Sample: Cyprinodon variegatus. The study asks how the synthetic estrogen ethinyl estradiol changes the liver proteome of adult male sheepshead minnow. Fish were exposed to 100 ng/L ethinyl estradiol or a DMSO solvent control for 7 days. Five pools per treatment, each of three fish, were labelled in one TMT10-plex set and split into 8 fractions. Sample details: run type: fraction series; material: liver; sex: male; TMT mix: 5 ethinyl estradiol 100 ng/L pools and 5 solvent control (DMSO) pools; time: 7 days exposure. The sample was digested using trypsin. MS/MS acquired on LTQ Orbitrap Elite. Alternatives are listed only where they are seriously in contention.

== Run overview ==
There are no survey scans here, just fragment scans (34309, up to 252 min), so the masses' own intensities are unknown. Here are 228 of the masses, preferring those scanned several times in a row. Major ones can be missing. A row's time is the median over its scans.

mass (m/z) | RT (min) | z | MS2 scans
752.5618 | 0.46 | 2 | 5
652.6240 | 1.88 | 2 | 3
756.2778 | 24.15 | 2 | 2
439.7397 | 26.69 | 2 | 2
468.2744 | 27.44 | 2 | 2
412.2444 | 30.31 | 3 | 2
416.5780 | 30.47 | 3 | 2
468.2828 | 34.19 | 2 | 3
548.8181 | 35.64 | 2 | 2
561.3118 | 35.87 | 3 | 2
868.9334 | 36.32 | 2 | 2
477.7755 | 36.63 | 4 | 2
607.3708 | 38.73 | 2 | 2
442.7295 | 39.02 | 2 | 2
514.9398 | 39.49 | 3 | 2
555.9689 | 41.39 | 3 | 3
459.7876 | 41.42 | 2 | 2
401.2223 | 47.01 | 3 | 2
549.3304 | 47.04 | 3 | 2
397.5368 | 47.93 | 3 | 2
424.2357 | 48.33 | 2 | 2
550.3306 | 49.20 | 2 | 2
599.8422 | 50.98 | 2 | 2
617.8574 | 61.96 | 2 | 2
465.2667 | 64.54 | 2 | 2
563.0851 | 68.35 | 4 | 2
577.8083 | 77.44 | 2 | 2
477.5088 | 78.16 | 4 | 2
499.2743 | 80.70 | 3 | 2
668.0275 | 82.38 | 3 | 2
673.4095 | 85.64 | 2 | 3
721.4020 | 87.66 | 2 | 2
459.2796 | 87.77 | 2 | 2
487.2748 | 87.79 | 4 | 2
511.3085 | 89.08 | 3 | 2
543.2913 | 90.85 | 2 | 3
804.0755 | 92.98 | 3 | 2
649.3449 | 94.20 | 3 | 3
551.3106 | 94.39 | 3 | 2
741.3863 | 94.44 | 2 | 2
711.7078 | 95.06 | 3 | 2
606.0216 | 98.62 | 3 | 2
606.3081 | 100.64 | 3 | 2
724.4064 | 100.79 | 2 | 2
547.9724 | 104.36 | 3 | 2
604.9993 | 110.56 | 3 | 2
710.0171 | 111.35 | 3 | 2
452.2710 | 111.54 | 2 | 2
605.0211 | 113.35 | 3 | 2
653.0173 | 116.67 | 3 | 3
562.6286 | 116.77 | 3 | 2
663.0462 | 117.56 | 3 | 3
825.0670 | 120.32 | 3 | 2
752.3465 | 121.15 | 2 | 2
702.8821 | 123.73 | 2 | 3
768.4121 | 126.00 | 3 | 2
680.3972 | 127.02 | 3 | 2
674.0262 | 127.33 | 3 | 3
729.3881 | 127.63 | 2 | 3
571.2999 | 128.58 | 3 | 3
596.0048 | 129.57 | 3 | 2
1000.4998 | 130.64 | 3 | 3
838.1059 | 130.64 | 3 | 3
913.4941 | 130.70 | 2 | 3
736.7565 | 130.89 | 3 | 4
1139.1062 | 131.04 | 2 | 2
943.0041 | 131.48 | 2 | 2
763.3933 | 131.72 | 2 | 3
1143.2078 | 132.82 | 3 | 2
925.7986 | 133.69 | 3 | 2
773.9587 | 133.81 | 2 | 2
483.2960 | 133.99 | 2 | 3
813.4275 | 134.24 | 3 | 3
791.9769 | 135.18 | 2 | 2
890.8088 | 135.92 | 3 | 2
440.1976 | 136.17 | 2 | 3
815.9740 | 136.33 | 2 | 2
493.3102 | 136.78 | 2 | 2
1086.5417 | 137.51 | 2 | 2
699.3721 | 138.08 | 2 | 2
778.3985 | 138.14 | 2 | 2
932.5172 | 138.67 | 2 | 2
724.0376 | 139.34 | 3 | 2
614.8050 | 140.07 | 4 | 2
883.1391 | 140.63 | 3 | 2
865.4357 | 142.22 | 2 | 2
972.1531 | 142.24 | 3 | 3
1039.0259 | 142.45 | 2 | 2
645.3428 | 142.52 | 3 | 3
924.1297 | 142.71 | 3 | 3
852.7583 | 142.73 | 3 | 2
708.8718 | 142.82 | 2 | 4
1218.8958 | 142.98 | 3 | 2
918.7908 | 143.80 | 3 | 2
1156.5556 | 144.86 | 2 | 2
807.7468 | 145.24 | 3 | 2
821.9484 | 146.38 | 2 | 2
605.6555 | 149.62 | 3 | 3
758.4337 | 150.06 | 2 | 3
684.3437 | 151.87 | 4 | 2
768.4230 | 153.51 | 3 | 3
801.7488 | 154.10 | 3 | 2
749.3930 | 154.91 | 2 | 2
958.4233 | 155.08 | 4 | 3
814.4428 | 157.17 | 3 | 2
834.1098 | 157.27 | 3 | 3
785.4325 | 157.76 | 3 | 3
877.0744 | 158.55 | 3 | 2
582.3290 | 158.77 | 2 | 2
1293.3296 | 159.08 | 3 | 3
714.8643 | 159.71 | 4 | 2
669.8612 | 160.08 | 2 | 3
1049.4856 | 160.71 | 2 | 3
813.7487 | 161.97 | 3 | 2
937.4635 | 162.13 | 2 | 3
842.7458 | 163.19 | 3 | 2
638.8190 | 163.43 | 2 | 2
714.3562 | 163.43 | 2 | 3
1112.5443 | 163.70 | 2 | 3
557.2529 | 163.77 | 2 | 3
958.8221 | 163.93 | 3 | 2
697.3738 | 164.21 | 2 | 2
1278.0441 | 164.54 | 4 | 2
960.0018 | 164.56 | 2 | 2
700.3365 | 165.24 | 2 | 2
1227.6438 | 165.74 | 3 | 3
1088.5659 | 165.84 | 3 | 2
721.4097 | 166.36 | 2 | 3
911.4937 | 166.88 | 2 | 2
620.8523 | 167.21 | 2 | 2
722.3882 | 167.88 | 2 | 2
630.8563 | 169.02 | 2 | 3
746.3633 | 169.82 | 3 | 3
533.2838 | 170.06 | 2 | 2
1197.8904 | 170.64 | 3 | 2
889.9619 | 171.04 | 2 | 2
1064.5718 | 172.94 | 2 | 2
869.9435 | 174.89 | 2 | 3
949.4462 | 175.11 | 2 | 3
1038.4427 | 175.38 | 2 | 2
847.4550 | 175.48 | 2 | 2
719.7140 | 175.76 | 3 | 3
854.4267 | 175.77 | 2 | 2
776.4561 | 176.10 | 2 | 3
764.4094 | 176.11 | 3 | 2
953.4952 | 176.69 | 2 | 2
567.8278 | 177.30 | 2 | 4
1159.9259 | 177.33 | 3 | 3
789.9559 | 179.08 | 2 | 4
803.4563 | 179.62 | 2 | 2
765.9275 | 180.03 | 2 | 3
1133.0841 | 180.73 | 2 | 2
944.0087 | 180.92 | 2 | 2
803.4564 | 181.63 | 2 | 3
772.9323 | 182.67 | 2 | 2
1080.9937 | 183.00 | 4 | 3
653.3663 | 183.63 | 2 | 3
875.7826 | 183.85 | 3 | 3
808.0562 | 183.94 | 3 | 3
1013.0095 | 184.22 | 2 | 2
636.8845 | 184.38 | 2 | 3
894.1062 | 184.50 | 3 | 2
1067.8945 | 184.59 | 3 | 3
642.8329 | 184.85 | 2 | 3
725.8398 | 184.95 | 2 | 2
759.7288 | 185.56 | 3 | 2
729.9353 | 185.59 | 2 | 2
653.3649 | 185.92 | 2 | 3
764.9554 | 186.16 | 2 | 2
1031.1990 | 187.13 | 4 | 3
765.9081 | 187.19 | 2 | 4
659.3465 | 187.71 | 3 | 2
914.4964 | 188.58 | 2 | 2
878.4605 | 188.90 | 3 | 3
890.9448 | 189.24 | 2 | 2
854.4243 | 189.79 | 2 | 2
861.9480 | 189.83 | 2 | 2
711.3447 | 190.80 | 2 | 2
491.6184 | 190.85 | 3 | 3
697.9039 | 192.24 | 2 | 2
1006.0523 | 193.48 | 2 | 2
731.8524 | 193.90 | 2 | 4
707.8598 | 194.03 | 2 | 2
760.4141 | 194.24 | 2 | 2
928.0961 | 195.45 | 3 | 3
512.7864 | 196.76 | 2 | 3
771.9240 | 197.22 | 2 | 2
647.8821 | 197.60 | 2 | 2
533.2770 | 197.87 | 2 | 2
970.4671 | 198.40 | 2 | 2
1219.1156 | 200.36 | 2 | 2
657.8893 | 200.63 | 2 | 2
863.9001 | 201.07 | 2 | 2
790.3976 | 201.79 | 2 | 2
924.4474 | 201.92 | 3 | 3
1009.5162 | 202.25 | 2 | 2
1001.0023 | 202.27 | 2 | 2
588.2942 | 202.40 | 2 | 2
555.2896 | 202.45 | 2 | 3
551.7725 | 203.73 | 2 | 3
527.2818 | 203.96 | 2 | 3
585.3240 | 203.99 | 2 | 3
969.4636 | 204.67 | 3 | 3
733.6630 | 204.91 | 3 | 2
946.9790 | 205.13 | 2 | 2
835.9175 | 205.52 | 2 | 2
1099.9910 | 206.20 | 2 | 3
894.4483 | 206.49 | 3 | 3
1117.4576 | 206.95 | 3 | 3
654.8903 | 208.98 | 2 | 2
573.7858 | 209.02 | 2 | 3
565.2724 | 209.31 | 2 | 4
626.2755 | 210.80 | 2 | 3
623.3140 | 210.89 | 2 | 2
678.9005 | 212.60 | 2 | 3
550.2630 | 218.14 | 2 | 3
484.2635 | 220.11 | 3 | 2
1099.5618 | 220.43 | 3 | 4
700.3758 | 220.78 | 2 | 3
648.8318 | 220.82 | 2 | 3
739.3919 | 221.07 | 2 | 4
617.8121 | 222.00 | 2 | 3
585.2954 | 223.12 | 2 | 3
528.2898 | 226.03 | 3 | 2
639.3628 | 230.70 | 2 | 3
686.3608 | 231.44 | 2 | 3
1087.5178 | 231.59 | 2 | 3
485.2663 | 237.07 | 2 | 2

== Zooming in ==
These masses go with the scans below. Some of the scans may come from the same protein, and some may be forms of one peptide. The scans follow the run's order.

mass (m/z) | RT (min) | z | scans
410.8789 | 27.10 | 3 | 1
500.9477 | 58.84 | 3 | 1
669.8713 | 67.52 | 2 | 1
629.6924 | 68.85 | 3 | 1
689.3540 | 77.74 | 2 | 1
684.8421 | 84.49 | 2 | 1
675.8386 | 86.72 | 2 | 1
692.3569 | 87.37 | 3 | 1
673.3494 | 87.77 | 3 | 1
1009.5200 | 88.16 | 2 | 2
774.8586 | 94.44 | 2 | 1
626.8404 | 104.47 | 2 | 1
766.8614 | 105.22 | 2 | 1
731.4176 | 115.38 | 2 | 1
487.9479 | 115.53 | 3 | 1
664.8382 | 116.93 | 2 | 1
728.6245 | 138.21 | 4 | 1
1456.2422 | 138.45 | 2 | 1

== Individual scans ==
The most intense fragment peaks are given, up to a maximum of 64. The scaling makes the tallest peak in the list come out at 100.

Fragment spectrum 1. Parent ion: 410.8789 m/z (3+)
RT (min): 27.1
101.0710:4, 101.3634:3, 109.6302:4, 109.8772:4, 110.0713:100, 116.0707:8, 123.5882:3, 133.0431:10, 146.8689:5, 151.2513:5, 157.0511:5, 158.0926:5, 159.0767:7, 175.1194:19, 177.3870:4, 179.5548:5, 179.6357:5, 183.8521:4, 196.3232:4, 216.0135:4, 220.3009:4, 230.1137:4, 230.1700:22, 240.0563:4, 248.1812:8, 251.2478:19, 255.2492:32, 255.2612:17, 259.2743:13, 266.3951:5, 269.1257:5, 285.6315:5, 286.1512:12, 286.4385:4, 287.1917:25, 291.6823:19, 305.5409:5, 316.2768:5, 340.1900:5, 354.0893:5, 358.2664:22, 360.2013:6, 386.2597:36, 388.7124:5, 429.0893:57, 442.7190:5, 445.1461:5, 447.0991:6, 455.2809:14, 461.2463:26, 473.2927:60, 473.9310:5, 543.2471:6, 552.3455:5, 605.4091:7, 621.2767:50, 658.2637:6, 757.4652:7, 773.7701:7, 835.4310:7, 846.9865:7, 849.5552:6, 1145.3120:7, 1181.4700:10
Suggested sequence: (+229.16)-GVSHC(+57.02)GTQR
Match confidence: 90%
From: Iron-responsive element-binding protein 2 (A0A3Q2FRN0)
Peaks accounted for:
- 101.0710: Imm-Q
- 110.0713: Imm-H
- 133.0431: Imm-C(cam)
- 158.0926: y1-NH3
- 159.0767: internal-GT
- 175.1194: y1
- 230.1137: internal-TQ
- 230.1700: tag ion
- 286.1512: y2-NH3
- 287.1917: b1
- 358.2664: a2
- 386.2597: b2
- 455.2809: b3-H2O
- 461.2463: y4
- 473.2927: b3
- 621.2767: y5

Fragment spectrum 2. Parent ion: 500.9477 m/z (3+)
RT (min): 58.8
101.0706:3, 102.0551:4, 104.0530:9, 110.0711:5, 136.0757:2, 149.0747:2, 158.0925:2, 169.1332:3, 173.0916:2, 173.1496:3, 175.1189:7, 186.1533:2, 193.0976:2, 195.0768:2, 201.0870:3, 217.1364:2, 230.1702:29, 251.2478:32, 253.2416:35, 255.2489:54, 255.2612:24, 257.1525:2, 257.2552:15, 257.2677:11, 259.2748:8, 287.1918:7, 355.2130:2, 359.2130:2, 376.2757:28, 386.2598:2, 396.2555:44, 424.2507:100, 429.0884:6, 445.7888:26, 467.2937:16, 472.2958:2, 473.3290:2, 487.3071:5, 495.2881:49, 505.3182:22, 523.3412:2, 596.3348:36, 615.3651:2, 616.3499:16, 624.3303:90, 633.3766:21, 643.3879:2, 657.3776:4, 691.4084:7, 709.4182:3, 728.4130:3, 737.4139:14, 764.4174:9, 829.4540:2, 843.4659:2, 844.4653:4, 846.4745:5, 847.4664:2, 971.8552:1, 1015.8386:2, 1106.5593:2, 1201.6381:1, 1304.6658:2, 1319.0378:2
Suggested sequence: (+229.16)-GHAELMQQ(+0.98)K(+229.16)
Match confidence: 99%
From: Betaine-homocysteine methyltransferase (A0A3Q2E172)
Peaks accounted for:
- 101.0706: Imm-Q
- 102.0551: Imm-E
- 104.0530: Imm-M
- 110.0711: Imm-H
- 173.0916: internal-AE-CO
- 201.0870: internal-AE
- 230.1702: tag ion
- 287.1918: b1
- 376.2757: y1
- 396.2555: a2
- 424.2507: b2
- 467.2937: a3
- 487.3071: y2-H2O
- 495.2881: b3
- 505.3182: y2
- 596.3348: a4
- 615.3651: y3-H2O
- 616.3499: y3-NH3
- 624.3303: b4
- 633.3766: y3
- 709.4182: a5
- 737.4139: b5
- 764.4174: y4

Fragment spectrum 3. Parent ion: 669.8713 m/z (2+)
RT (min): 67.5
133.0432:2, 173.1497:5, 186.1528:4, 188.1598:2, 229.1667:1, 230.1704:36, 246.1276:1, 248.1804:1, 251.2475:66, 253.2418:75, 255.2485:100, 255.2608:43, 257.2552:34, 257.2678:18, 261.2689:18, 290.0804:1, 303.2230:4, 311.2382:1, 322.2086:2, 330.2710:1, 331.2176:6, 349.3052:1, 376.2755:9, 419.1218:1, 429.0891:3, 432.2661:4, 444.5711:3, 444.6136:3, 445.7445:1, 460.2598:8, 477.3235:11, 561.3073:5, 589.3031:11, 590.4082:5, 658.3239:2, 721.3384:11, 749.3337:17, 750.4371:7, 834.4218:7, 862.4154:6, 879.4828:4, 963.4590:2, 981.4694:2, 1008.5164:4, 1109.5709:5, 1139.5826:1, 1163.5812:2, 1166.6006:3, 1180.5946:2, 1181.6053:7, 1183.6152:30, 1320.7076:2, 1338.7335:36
Suggested sequence: (+229.16)-TEEC(+57.02)ITK(+229.16)
Match confidence: 99%
From: Medium-chain acyl-CoA ligase ACSF2, mitochondrial (A0A3Q2E2I4)
Peaks accounted for:
- 133.0432: Imm-C(cam)
- 230.1704: tag ion
- 303.2230: a1
- 331.2176: b1
- 376.2755: y1
- 432.2661: a2
- 460.2598: b2
- 477.3235: y2
- 561.3073: a3
- 589.3031: b3
- 590.4082: y3
- 721.3384: a4
- 749.3337: b4
- 750.4371: y4
- 834.4218: a5
- 862.4154: b5
- 879.4828: y5
- 963.4590: b6
- 1008.5164: y6
- 1338.7335: precursor

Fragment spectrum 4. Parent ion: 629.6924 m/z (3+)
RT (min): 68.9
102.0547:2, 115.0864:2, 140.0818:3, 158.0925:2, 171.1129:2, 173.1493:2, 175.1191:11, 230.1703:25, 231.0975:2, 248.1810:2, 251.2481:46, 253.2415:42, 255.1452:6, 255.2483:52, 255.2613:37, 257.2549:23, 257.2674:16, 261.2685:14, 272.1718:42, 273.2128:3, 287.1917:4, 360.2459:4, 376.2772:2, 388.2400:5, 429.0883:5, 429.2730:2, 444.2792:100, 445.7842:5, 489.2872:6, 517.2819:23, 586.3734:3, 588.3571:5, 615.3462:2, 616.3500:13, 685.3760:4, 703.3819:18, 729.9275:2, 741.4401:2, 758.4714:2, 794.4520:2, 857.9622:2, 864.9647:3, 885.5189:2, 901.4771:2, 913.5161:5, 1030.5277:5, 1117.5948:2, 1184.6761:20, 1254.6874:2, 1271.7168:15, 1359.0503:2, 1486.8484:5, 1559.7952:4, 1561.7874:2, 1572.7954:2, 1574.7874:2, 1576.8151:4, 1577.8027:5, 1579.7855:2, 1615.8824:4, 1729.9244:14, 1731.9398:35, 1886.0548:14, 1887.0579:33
Suggested sequence: (+229.16)-GTEVSPTEVK(+229.16)EPR
Match confidence: 99%
From: Syntrophin alpha 1 (A0A3Q2FEF8)
Peaks accounted for:
- 102.0547: Imm-E
- 158.0925: y1-NH3
- 175.1191: y1
- 230.1703: tag ion
- 255.1452: y2-NH3
- 272.1718: y2
- 287.1917: b1
- 360.2459: a2
- 388.2400: b2
- 429.2730: y5++
- 489.2872: a3
- 517.2819: b3
- 586.3734: internal-EVK(+229.16)
- 588.3571: a4
- 616.3500: b4
- 685.3760: b5-H2O
- 703.3819: b5
- 741.4401: y4-NH3
- 758.4714: y4
- 901.4771: b7
- 913.5161: internal-PTEVK(+229.16)E
- 1030.5277: b8
- 1184.6761: y8
- 1254.6874: y9-NH3
- 1271.7168: y9
- 1486.8484: b10
- 1615.8824: b11
- 1887.0579: precursor

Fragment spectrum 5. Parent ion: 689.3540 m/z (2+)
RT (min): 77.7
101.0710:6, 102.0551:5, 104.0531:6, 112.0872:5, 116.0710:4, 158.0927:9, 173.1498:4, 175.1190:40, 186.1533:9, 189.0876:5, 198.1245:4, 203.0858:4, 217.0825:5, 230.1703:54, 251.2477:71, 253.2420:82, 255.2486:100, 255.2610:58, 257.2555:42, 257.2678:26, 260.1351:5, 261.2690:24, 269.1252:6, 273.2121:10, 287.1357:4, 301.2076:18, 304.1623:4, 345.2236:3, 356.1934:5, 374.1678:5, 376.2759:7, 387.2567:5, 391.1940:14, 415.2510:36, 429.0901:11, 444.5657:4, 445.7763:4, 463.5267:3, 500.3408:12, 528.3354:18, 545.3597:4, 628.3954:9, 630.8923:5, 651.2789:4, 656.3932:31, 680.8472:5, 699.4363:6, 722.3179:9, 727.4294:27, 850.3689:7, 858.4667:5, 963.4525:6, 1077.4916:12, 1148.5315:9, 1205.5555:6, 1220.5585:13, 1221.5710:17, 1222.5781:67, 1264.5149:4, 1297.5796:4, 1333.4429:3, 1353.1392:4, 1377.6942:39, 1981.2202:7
Suggested sequence: (+229.16)-ANLQAMESER
Match confidence: 99%
From: Medium-chain acyl-CoA ligase ACSF2, mitochondrial (A0A3Q2E2I4)
Peaks accounted for:
- 101.0710: Imm-Q
- 102.0551: Imm-E
- 104.0531: Imm-M
- 112.0872: Imm-R-NH3
- 158.0927: y1-NH3
- 175.1190: y1
- 230.1703: tag ion
- 273.2121: a1
- 287.1357: y2-NH3
- 301.2076: b1
- 304.1623: y2
- 356.1934: internal-NLQ
- 374.1678: y3-NH3
- 387.2567: a2
- 391.1940: y3
- 415.2510: b2
- 500.3408: a3
- 528.3354: b3
- 628.3954: a4
- 651.2789: y5
- 656.3932: b4
- 680.8472: precursor-NH3++
- 699.4363: a5
- 722.3179: y6
- 727.4294: b5
- 850.3689: y7
- 858.4667: b6
- 963.4525: y8
- 1077.4916: y9
- 1377.6942: precursor

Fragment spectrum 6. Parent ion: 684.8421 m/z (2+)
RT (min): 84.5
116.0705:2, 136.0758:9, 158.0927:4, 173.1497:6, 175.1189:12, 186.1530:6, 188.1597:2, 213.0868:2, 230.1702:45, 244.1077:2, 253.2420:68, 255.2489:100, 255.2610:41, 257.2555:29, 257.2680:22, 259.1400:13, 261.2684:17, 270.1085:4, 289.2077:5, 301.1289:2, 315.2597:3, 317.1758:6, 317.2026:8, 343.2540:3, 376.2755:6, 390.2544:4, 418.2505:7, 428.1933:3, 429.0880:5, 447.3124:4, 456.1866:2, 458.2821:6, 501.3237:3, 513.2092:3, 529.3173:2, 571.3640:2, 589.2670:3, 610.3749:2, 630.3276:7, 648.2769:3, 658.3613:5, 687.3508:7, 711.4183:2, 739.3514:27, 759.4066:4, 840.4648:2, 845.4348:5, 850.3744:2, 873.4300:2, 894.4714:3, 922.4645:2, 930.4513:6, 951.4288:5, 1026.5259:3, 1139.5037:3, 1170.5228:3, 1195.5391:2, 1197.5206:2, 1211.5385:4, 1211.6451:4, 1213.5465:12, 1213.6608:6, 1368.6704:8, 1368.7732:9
Suggested sequence: (+229.16)-STPDGWGYTR
Match confidence: 99%
From: Betaine-homocysteine methyltransferase (A0A3Q2E172)
Peaks accounted for:
- 136.0758: Imm-Y
- 158.0927: y1-NH3
- 175.1189: y1
- 230.1702: tag ion
- 259.1400: y2-NH3
- 289.2077: a1
- 317.2026: b1
- 390.2544: a2
- 418.2505: b2
- 630.3276: b4
- 687.3508: b5
- 739.3514: y6
- 845.4348: a6
- 873.4300: b6
- 930.4513: b7
- 951.4288: y8
- 1368.6704: precursor

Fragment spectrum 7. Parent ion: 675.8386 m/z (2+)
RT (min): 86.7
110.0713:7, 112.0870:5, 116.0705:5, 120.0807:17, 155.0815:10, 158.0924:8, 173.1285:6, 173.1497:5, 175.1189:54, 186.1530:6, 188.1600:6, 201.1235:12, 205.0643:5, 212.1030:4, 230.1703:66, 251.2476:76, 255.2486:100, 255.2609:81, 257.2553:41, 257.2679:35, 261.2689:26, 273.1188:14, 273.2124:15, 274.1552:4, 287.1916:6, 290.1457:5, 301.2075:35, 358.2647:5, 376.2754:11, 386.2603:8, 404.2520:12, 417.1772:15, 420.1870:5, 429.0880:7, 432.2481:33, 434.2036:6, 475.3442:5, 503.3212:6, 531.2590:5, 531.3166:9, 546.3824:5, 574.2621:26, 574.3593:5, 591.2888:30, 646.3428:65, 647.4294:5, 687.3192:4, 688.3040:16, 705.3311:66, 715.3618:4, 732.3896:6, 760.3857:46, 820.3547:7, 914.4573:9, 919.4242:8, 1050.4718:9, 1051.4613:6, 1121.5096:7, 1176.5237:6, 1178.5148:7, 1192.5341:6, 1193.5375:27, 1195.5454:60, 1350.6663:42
Suggested sequence: (+229.16)-AMVDNPGFDR
Match confidence: 99%
From: Acyl-coenzyme A thioesterase 13 (A0A3Q2FF38)
Peaks accounted for:
- 112.0870: Imm-R-NH3
- 120.0807: Imm-F
- 158.0924: y1-NH3
- 175.1189: y1
- 230.1703: tag ion
- 273.1188: y2-NH3
- 273.2124: a1
- 290.1457: y2
- 301.2075: b1
- 404.2520: a2
- 417.1772: internal-PGFD
- 420.1870: y3-NH3
- 432.2481: b2
- 503.3212: a3
- 531.3166: b3
- 574.2621: y5-NH3
- 591.2888: y5
- 646.3428: b4
- 687.3192: y6-H2O
- 688.3040: y6-NH3
- 705.3311: y6
- 732.3896: a5
- 760.3857: b5
- 820.3547: y7
- 914.4573: b7
- 919.4242: y8
- 1050.4718: y9
- 1350.6663: precursor

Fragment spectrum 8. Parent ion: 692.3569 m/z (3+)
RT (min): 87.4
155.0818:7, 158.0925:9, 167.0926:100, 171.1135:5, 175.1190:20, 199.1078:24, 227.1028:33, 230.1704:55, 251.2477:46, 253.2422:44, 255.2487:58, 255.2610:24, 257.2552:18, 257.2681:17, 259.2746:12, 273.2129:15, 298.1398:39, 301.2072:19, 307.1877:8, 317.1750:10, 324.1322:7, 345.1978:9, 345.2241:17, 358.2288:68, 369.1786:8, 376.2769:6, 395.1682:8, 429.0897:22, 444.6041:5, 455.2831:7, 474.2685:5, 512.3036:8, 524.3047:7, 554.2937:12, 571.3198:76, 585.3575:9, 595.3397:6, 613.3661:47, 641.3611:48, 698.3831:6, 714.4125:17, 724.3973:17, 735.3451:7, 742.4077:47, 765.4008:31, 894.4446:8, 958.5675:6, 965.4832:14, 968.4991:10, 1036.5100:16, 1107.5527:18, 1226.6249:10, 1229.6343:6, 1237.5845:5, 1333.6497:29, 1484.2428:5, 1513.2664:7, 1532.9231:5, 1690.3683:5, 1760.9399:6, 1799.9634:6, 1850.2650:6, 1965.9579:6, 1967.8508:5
Suggested sequence: (+229.16)-AGPWTPEAAAEH(+57.02)PEAVR
Match confidence: 90%
From: Betaine-homocysteine methyltransferase (A0A3Q2E172)
Peaks accounted for:
- 158.0925: y1-NH3
- 175.1190: y1
- 230.1704: tag ion
- 273.2129: a1
- 298.1398: internal-PEA
- 301.2072: b1
- 345.2241: y3
- 358.2288: b2
- 369.1786: internal-PEAA
- 395.1682: internal-AEH(+57.02)
- 455.2831: b3
- 474.2685: y4
- 554.2937: y5-NH3
- 571.3198: y5
- 613.3661: a4
- 641.3611: b4
- 714.4125: a5
- 724.3973: b5-H2O
- 742.4077: b5
- 765.4008: y6
- 894.4446: y7
- 965.4832: y8
- 968.4991: b7
- 1036.5100: y9
- 1107.5527: y10
- 1333.6497: y12

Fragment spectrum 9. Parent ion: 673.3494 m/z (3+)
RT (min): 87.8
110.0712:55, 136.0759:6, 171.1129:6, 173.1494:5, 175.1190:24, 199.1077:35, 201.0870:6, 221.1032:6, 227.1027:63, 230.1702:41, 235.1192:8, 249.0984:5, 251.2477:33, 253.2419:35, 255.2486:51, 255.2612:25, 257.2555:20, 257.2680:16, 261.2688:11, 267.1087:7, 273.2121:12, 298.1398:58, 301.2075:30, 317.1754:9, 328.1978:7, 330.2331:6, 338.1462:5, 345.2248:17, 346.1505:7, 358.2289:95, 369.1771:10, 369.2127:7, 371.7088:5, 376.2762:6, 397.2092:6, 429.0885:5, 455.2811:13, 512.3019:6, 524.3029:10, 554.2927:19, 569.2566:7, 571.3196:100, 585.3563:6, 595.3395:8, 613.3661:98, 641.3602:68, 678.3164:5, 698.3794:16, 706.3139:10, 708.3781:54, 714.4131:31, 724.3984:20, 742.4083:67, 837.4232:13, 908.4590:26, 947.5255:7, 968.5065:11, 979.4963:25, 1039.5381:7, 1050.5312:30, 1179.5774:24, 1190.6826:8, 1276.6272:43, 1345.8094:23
Compared with scan 8, the neutral mass is about 57.02 Da lighter. The peaks in common include scan 8's b2, b3, b4, b5, b7, y1, y3 and y5. Shifted by that mass: that scan's y6 to 708.3781, y7 to 837.4232, y8 to 908.4590, y9 to 979.4963, y10 to 1050.5312.
Suggested sequence: (+229.16)-AGPWTPEAAAEHPEAVR
Match confidence: 99%
From: Betaine-homocysteine methyltransferase (A0A3Q2E172)
Peaks accounted for:
- 110.0712: Imm-H
- 171.1129: internal-AV
- 175.1190: y1
- 199.1077: internal-TP
- 201.0870: internal-EA
- 227.1027: internal-PE
- 230.1702: tag ion
- 235.1192: internal-HP
- 249.0984: internal-EH-H2O
- 267.1087: internal-EH
- 273.2121: a1
- 298.1398: internal-PEA
- 301.2075: b1
- 328.1978: y3-NH3
- 330.2331: a2
- 338.1462: internal-AEH
- 345.2248: y3
- 358.2289: b2
- 369.1771: internal-PEAA
- 397.2092: internal-PEAV
- 455.2811: b3
- 554.2927: y5-NH3
- 569.2566: internal-PEAAAE
- 571.3196: y5
- 613.3661: a4
- 641.3602: b4
- 708.3781: y6
- 714.4131: a5
- 724.3984: b5-H2O
- 742.4083: b5
- 837.4232: y7
- 908.4590: y8
- 968.5065: b7
- 979.4963: y9
- 1039.5381: b8
- 1050.5312: y10
- 1179.5774: y11
- 1276.6272: y12

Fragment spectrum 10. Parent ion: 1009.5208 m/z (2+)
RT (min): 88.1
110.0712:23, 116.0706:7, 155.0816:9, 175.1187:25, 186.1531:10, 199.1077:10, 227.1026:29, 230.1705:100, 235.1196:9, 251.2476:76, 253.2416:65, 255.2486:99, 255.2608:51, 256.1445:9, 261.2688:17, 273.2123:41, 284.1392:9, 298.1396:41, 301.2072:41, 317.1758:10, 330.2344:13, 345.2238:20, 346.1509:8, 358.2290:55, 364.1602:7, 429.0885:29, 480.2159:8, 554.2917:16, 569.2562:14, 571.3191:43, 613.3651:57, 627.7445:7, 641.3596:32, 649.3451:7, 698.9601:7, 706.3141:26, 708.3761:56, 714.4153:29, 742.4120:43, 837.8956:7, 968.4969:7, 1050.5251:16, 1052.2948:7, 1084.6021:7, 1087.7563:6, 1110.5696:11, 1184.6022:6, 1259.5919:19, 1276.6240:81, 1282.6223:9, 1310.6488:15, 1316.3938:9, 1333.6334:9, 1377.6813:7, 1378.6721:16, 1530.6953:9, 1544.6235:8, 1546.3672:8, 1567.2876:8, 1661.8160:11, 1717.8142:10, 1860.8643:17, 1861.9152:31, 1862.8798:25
Same neutral mass as scan 9, at another charge and at about the same time. The peaks in common include scan 9's b5, b7, y1, y3, y5, y6, y10 and y12.
Suggested sequence: (+229.16)-AGPWTPEAAAEHPEAVR
Match confidence: 99%
From: Betaine-homocysteine methyltransferase (A0A3Q2E172)
Peaks accounted for:
- 110.0712: Imm-H
- 175.1187: y1
- 230.1705: tag ion
- 273.2123: a1
- 298.1396: internal-PEA
- 301.2072: b1
- 330.2344: a2
- 345.2238: y3
- 346.1509: internal-EHP-H2O
- 358.2290: b2
- 364.1602: internal-EHP
- 554.2917: y5-NH3
- 569.2562: internal-PEAAAE
- 571.3191: y5
- 613.3651: a4
- 641.3596: b4
- 708.3761: y6
- 714.4153: a5
- 742.4120: b5
- 968.4969: b7
- 1050.5251: y10
- 1110.5696: b9
- 1259.5919: y12-NH3
- 1276.6240: y12
- 1310.6488: b11
- 1377.6813: y13
- 1717.8142: y16

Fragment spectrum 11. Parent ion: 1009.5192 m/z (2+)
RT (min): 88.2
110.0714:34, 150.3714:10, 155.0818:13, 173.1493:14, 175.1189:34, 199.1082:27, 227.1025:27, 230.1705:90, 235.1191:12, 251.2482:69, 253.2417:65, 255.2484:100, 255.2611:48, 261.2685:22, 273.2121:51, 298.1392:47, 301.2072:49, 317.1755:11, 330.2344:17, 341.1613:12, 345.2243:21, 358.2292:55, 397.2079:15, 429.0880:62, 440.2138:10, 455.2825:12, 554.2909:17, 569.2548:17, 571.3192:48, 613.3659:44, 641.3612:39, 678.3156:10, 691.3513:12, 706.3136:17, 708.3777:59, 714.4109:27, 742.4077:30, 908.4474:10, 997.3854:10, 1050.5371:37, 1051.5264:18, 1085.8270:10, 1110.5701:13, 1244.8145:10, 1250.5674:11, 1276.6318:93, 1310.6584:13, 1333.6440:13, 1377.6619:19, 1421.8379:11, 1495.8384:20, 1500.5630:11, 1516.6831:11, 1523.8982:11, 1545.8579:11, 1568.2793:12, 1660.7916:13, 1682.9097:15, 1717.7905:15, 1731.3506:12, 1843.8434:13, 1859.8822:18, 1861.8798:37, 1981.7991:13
The same neutral mass as scan 9, in a different charge state and at about the same time. Shared peaks include that scan's b4, b5, y1, y3, y5, y6, y10 and y12.
Suggested sequence: (+229.16)-AGPWTPEAAAEHPEAVR
Match confidence: 99%
From: Betaine-homocysteine methyltransferase (A0A3Q2E172)
Peaks accounted for:
- 110.0714: Imm-H
- 175.1189: y1
- 230.1705: tag ion
- 273.2121: a1
- 298.1392: internal-PEA
- 301.2072: b1
- 330.2344: a2
- 341.1613: internal-GPW
- 345.2243: y3
- 358.2292: b2
- 397.2079: internal-PEAV
- 440.2138: internal-PEAAA
- 455.2825: b3
- 554.2909: y5-NH3
- 569.2548: internal-PEAAAE
- 571.3192: y5
- 613.3659: a4
- 641.3612: b4
- 691.3513: y6-NH3
- 708.3777: y6
- 714.4109: a5
- 742.4077: b5
- 1050.5371: y10
- 1110.5701: b9
- 1276.6318: y12
- 1310.6584: b11

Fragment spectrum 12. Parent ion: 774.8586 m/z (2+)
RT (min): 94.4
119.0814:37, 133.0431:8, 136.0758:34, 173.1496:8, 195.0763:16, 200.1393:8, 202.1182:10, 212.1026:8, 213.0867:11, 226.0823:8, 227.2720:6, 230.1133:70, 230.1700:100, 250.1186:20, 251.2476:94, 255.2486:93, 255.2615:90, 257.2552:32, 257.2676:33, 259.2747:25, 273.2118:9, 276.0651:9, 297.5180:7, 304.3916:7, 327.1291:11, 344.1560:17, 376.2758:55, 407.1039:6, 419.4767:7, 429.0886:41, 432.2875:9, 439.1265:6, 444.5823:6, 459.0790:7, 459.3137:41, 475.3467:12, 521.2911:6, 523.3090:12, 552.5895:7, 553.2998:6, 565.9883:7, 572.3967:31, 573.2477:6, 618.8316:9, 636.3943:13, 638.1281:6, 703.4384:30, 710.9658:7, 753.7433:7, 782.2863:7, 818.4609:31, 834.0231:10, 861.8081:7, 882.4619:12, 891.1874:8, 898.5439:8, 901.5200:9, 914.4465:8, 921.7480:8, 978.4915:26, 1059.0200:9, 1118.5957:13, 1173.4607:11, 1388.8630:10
Suggested sequence: TQNYC(+57.02)DMLM(+15.99)K(+229.16)
Match confidence: 99%
From: Medium-chain acyl-CoA ligase ACSF2, mitochondrial (A0A3Q2E2I4)
Peaks accounted for:
- 133.0431: Imm-C(cam)
- 136.0758: Imm-Y
- 202.1182: a2
- 212.1026: b2-H2O
- 213.0867: b2-NH3
- 230.1133: b2
- 230.1700: tag ion
- 327.1291: b3-NH3
- 344.1560: b3
- 376.2758: y1
- 407.1039: internal-C(+57.02)DM
- 439.1265: internal-YC(+57.02)D
- 459.3137: y2-CH4SO
- 523.3090: y2
- 572.3967: y3-CH4SO
- 636.3943: y3
- 703.4384: y4-CH4SO
- 818.4609: y5-CH4SO
- 882.4619: y5
- 978.4915: y6-CH4SO

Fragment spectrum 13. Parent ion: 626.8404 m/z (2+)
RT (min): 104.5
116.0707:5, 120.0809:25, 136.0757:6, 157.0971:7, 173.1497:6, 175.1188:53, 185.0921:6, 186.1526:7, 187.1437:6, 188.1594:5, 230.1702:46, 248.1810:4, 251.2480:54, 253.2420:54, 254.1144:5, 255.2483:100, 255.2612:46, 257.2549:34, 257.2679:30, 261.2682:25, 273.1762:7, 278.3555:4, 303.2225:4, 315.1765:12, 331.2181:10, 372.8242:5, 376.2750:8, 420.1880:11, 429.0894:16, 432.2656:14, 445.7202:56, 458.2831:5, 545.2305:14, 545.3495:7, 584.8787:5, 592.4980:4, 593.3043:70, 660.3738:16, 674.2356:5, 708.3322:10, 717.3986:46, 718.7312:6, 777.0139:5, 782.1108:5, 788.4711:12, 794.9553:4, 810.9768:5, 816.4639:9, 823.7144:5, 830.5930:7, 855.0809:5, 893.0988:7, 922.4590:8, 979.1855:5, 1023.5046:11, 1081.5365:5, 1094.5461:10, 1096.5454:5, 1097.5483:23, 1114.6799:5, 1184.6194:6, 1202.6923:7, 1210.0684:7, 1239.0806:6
Suggested sequence: (+229.16)-TTIDGVFDR
Match confidence: 99%
From: MTOR-associated protein MEAK7 (A0A3Q2CU78)
Peaks accounted for:
- 120.0809: Imm-F
- 175.1188: y1
- 230.1702: tag ion
- 303.2225: a1
- 331.2181: b1
- 420.1880: y3-NH3
- 432.2656: b2
- 545.3495: b3
- 593.3043: y5
- 660.3738: b4
- 708.3322: y6
- 717.3986: b5
- 788.4711: a6
- 816.4639: b6
- 922.4590: y8

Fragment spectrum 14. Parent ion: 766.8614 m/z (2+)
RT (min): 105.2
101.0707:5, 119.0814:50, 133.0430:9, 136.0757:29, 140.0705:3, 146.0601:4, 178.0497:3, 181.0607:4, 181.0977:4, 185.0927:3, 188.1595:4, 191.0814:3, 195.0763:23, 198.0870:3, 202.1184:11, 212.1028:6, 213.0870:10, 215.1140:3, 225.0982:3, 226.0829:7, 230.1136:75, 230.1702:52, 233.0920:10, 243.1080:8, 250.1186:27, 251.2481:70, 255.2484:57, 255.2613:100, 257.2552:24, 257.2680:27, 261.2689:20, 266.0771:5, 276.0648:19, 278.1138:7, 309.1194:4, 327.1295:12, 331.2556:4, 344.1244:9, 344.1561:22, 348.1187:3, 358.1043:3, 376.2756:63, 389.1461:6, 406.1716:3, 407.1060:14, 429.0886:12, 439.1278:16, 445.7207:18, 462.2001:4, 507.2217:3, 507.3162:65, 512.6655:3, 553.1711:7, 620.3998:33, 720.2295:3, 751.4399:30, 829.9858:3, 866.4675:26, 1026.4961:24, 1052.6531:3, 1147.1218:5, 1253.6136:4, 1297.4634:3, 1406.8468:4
Against scan 12, the neutral mass is about 15.99 Da lighter. Recurring here: that scan's b2, b3 and y1. Shifted by that mass: that scan's y2 to 507.3162, y3 to 620.3998, y5 to 866.4675.
Suggested sequence: TQNYC(+57.02)DMLMK(+229.16)
Match confidence: 99%
From: Medium-chain acyl-CoA ligase ACSF2, mitochondrial (A0A3Q2E2I4)
Peaks accounted for:
- 101.0707: Imm-Q
- 133.0430: Imm-C(cam)
- 136.0757: Imm-Y
- 202.1184: a2
- 212.1028: b2-H2O
- 213.0870: b2-NH3
- 230.1136: b2
- 230.1702: tag ion
- 327.1295: b3-NH3
- 344.1561: b3
- 376.2756: y1
- 406.1716: internal-QNY
- 407.1060: internal-C(+57.02)DM
- 439.1278: internal-YC(+57.02)D
- 507.2217: b4
- 507.3162: y2
- 553.1711: internal-NYC(+57.02)D
- 620.3998: y3
- 751.4399: y4
- 866.4675: y5
- 1026.4961: y6

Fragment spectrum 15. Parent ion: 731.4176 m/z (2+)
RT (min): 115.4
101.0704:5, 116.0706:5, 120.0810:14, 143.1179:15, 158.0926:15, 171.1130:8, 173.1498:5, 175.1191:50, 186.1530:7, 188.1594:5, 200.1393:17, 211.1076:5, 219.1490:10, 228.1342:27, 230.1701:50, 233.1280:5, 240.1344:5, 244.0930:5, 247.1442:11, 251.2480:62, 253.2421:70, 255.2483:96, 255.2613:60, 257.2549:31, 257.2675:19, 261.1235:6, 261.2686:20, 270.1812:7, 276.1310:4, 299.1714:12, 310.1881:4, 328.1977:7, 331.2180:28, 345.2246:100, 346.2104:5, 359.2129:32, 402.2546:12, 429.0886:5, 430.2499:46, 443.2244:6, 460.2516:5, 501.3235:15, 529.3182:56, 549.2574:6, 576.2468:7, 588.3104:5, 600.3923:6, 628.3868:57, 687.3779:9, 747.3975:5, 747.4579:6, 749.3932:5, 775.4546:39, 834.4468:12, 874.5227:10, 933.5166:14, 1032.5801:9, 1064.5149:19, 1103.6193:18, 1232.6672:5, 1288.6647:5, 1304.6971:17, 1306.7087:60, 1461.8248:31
Suggested sequence: (+229.16)-EAVVFVQDGIR
Match confidence: 99%
From: Medium-chain acyl-CoA ligase ACSF2, mitochondrial (A0A3Q2E2I4)
Peaks accounted for:
- 101.0704: Imm-Q
- 120.0810: Imm-F
- 143.1179: internal-AV-CO
- 158.0926: y1-NH3
- 171.1130: internal-AV
- 175.1191: y1
- 200.1393: internal-VQ-CO
- 219.1490: internal-VF-CO
- 228.1342: internal-VQ
- 230.1701: tag ion
- 244.0930: internal-QD
- 247.1442: internal-VF
- 270.1812: internal-AVV
- 328.1977: y3-NH3
- 331.2180: a1
- 345.2246: y3
- 346.2104: internal-VVF
- 359.2129: b1
- 402.2546: a2
- 430.2499: b2
- 443.2244: y4-NH3
- 460.2516: y4
- 501.3235: a3
- 529.3182: b3
- 588.3104: y5
- 600.3923: a4
- 628.3868: b4
- 687.3779: y6
- 747.4579: a5
- 775.4546: b5
- 834.4468: y7
- 874.5227: b6
- 933.5166: y8
- 1032.5801: y9
- 1103.6193: y10
- 1461.8248: precursor

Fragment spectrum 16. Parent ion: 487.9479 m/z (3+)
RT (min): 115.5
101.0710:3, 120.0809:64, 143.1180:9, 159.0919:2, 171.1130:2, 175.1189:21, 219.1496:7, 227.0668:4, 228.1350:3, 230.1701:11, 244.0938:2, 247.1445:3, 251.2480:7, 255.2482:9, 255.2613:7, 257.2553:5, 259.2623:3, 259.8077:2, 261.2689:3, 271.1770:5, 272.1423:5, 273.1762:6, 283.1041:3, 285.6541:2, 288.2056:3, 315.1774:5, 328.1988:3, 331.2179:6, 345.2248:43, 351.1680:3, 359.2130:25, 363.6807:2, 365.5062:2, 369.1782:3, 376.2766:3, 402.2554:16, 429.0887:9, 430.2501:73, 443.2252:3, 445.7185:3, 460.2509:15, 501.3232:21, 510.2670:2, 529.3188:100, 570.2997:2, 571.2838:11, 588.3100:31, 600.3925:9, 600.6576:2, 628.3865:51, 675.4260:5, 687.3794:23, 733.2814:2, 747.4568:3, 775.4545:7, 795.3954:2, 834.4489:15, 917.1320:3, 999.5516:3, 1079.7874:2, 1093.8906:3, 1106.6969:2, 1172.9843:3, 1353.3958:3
Same neutral mass as scan 15, at another charge and at about the same time. The peaks in common include scan 15's b4, b5, y1, y3, y4, y5, y6 and y7.
Suggested sequence: (+229.16)-EAVVFVQDGIR
Match confidence: 99%
From: Medium-chain acyl-CoA ligase ACSF2, mitochondrial (A0A3Q2E2I4)
Peaks accounted for:
- 101.0710: Imm-Q
- 120.0809: Imm-F
- 143.1180: internal-AV-CO
- 171.1130: internal-AV
- 175.1189: y1
- 219.1496: internal-VF-CO
- 228.1350: internal-VQ
- 230.1701: tag ion
- 244.0938: internal-QD
- 247.1445: internal-VF
- 271.1770: y2-NH3
- 285.6541: y5-H2O++
- 288.2056: y2
- 328.1988: y3-NH3
- 331.2179: a1
- 345.2248: y3
- 359.2130: b1
- 402.2554: a2
- 430.2501: b2
- 443.2252: y4-NH3
- 460.2509: y4
- 501.3232: a3
- 529.3188: b3
- 570.2997: y5-H2O
- 571.2838: y5-NH3
- 588.3100: y5
- 600.3925: a4
- 628.3865: b4
- 687.3794: y6
- 747.4568: a5
- 775.4545: b5
- 834.4489: y7

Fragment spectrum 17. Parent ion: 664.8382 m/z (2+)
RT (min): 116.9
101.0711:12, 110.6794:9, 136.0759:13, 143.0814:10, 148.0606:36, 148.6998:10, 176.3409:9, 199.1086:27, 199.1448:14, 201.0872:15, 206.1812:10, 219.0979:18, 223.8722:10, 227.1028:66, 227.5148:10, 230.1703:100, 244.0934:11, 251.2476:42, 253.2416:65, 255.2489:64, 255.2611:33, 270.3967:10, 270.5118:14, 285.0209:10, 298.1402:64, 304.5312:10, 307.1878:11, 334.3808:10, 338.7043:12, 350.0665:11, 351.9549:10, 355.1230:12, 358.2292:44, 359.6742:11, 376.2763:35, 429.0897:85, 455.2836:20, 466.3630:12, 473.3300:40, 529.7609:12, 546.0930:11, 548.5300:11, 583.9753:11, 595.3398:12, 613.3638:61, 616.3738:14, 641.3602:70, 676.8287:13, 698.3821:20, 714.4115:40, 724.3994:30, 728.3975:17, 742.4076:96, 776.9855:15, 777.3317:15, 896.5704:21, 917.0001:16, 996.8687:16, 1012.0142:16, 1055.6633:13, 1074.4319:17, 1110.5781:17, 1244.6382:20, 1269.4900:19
Against scan 11, the neutral mass is about 689.36 Da lighter. Recurring here: scan 11's b2, b3, b4, b5 and b9.
Suggested sequence: (+229.16)-AGPWTPEAAAE
Match confidence: 99%
From: Betaine-homocysteine methyltransferase (A0A3Q2E172)
Peaks accounted for:
- 148.0606: y1
- 201.0872: y2-H2O
- 219.0979: y2
- 230.1703: tag ion
- 298.1402: internal-PEA
- 358.2292: b2
- 455.2836: b3
- 613.3638: a4
- 641.3602: b4
- 714.4115: a5
- 724.3994: b5-H2O
- 742.4076: b5
- 1110.5781: b9

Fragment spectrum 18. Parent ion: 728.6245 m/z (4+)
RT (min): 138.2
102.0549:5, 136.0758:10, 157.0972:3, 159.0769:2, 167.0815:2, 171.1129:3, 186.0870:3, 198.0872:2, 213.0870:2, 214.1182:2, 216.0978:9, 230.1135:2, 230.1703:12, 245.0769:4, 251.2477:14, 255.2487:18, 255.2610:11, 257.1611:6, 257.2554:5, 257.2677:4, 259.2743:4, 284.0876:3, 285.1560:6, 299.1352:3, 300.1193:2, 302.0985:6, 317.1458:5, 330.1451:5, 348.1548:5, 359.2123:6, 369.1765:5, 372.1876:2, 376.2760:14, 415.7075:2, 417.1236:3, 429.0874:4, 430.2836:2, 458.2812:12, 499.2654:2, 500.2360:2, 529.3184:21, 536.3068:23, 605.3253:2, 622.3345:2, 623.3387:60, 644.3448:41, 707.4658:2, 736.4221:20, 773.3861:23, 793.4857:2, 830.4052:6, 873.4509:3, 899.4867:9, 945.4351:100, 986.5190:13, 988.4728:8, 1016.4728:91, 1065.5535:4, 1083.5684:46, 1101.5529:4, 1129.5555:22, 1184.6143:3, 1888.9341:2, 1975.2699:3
Suggested sequence: (+229.16)-EVADEGDALVAGGVSQTPSYLSC(+57.02)K(+229.16)
Match confidence: 99%
From: Betaine-homocysteine methyltransferase (A0A3Q2E172)
Peaks accounted for:
- 102.0549: Imm-E
- 136.0758: Imm-Y
- 157.0972: internal-GV
- 171.1129: internal-VA
- 186.0870: internal-AGG
- 198.0872: internal-SQ-H2O
- 214.1182: internal-GGV
- 216.0978: internal-SQ
- 230.1135: internal-QT
- 230.1703: tag ion
- 245.0769: internal-DE
- 284.0876: internal-DEG-H2O
- 285.1560: internal-VAGG
- 299.1352: internal-SQT-H2O
- 302.0985: internal-DEG
- 317.1458: internal-SQT
- 330.1451: internal-PSY-H2O
- 348.1548: internal-PSY
- 359.2123: b1
- 372.1876: internal-GVSQ
- 376.2760: y1
- 417.1236: internal-DEGD
- 430.2836: a2
- 458.2812: b2
- 529.3184: b3
- 536.3068: y2
- 605.3253: y3-H2O
- 623.3387: y3
- 644.3448: b4
- 736.4221: y4
- 773.3861: b5
- 830.4052: b6
- 899.4867: y5
- 945.4351: b7
- 986.5190: y6
- 988.4728: a8
- 1016.4728: b8
- 1065.5535: y7-H2O
- 1083.5684: y7
- 1129.5555: b9
- 1184.6143: y8

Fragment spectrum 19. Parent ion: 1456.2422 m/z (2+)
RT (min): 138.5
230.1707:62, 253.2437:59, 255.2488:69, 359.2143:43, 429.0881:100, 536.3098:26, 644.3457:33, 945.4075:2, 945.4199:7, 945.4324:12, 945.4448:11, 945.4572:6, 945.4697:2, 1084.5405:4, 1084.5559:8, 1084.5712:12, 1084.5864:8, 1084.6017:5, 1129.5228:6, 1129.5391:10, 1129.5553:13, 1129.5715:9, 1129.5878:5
Same neutral mass as scan 18, at another charge and at about the same time. The peaks in common include that scan's b1, b4, b7, b9 and y2.
Suggested sequence: (+229.16)-EVADEGDALVAGGVSQTPSYLSC(+57.02)K(+229.16)
Match confidence: 60%
From: Betaine-homocysteine methyltransferase (A0A3Q2E172), if the peptide is right
Peaks accounted for:
- 230.1707: tag ion
- 359.2143: b1
- 536.3098: y2
- 644.3457: b4
- 945.4324: b7
- 1129.5553: b9

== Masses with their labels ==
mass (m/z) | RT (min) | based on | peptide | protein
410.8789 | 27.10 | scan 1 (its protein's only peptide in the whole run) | (+229.16)-GVSHC(+57.02)GTQR | Iron-responsive element-binding protein 2 (A0A3Q2FRN0) (rests on one peptide)
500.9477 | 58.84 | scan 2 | (+229.16)-GHAELMQQ(+0.98)K(+229.16) | Betaine-homocysteine methyltransferase (A0A3Q2E172)
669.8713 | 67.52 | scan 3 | (+229.16)-TEEC(+57.02)ITK(+229.16) | Medium-chain acyl-CoA ligase ACSF2, mitochondrial (A0A3Q2E2I4)
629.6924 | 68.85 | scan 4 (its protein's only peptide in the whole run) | (+229.16)-GTEVSPTEVK(+229.16)EPR | Syntrophin alpha 1 (A0A3Q2FEF8) (rests on one peptide)
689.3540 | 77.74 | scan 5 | (+229.16)-ANLQAMESER | Medium-chain acyl-CoA ligase ACSF2, mitochondrial (A0A3Q2E2I4)
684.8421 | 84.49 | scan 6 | (+229.16)-STPDGWGYTR | Betaine-homocysteine methyltransferase (A0A3Q2E172)
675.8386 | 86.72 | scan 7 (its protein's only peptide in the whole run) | (+229.16)-AMVDNPGFDR | Acyl-coenzyme A thioesterase 13 (A0A3Q2FF38) (rests on one peptide)
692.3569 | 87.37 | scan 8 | (+229.16)-AGPWTPEAAAEH(+57.02)PEAVR | Betaine-homocysteine methyltransferase (A0A3Q2E172)
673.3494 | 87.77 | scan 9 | (+229.16)-AGPWTPEAAAEHPEAVR | Betaine-homocysteine methyltransferase (A0A3Q2E172)
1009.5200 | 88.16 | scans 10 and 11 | (+229.16)-AGPWTPEAAAEHPEAVR | Betaine-homocysteine methyltransferase (A0A3Q2E172)
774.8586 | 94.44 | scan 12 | TQNYC(+57.02)DMLM(+15.99)K(+229.16) | Medium-chain acyl-CoA ligase ACSF2, mitochondrial (A0A3Q2E2I4)
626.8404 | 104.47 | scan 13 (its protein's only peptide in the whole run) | (+229.16)-TTIDGVFDR | MTOR-associated protein MEAK7 (A0A3Q2CU78) (rests on one peptide)
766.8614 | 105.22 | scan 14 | TQNYC(+57.02)DMLMK(+229.16) | Medium-chain acyl-CoA ligase ACSF2, mitochondrial (A0A3Q2E2I4)
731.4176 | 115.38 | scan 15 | (+229.16)-EAVVFVQDGIR | Medium-chain acyl-CoA ligase ACSF2, mitochondrial (A0A3Q2E2I4)
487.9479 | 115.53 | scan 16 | (+229.16)-EAVVFVQDGIR | Medium-chain acyl-CoA ligase ACSF2, mitochondrial (A0A3Q2E2I4)
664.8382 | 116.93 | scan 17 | (+229.16)-AGPWTPEAAAE | Betaine-homocysteine methyltransferase (A0A3Q2E172)
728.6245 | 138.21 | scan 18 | (+229.16)-EVADEGDALVAGGVSQTPSYLSC(+57.02)K(+229.16) | Betaine-homocysteine methyltransferase (A0A3Q2E172)
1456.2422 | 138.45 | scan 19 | (+229.16)-EVADEGDALVAGGVSQTPSYLSC(+57.02)K(+229.16) (uncertain) | Betaine-homocysteine methyltransferase (A0A3Q2E172), if the peptide is right

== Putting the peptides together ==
- Scans 2, 6, 8, 9, 10, 11, 17 and 18: 5 peptides of Betaine-homocysteine methyltransferase (A0A3Q2E172). These scans cover residues 48-64, 114-137 and 373-391 of its 409 residues. Scan 19 may belong here too.
- Scans 3, 5, 12, 14, 15 and 16: 4 peptides of Medium-chain acyl-CoA ligase ACSF2, mitochondrial (A0A3Q2E2I4). These scans cover residues 87-97, 181-190, 335-344 and 474-480 of its 609 residues.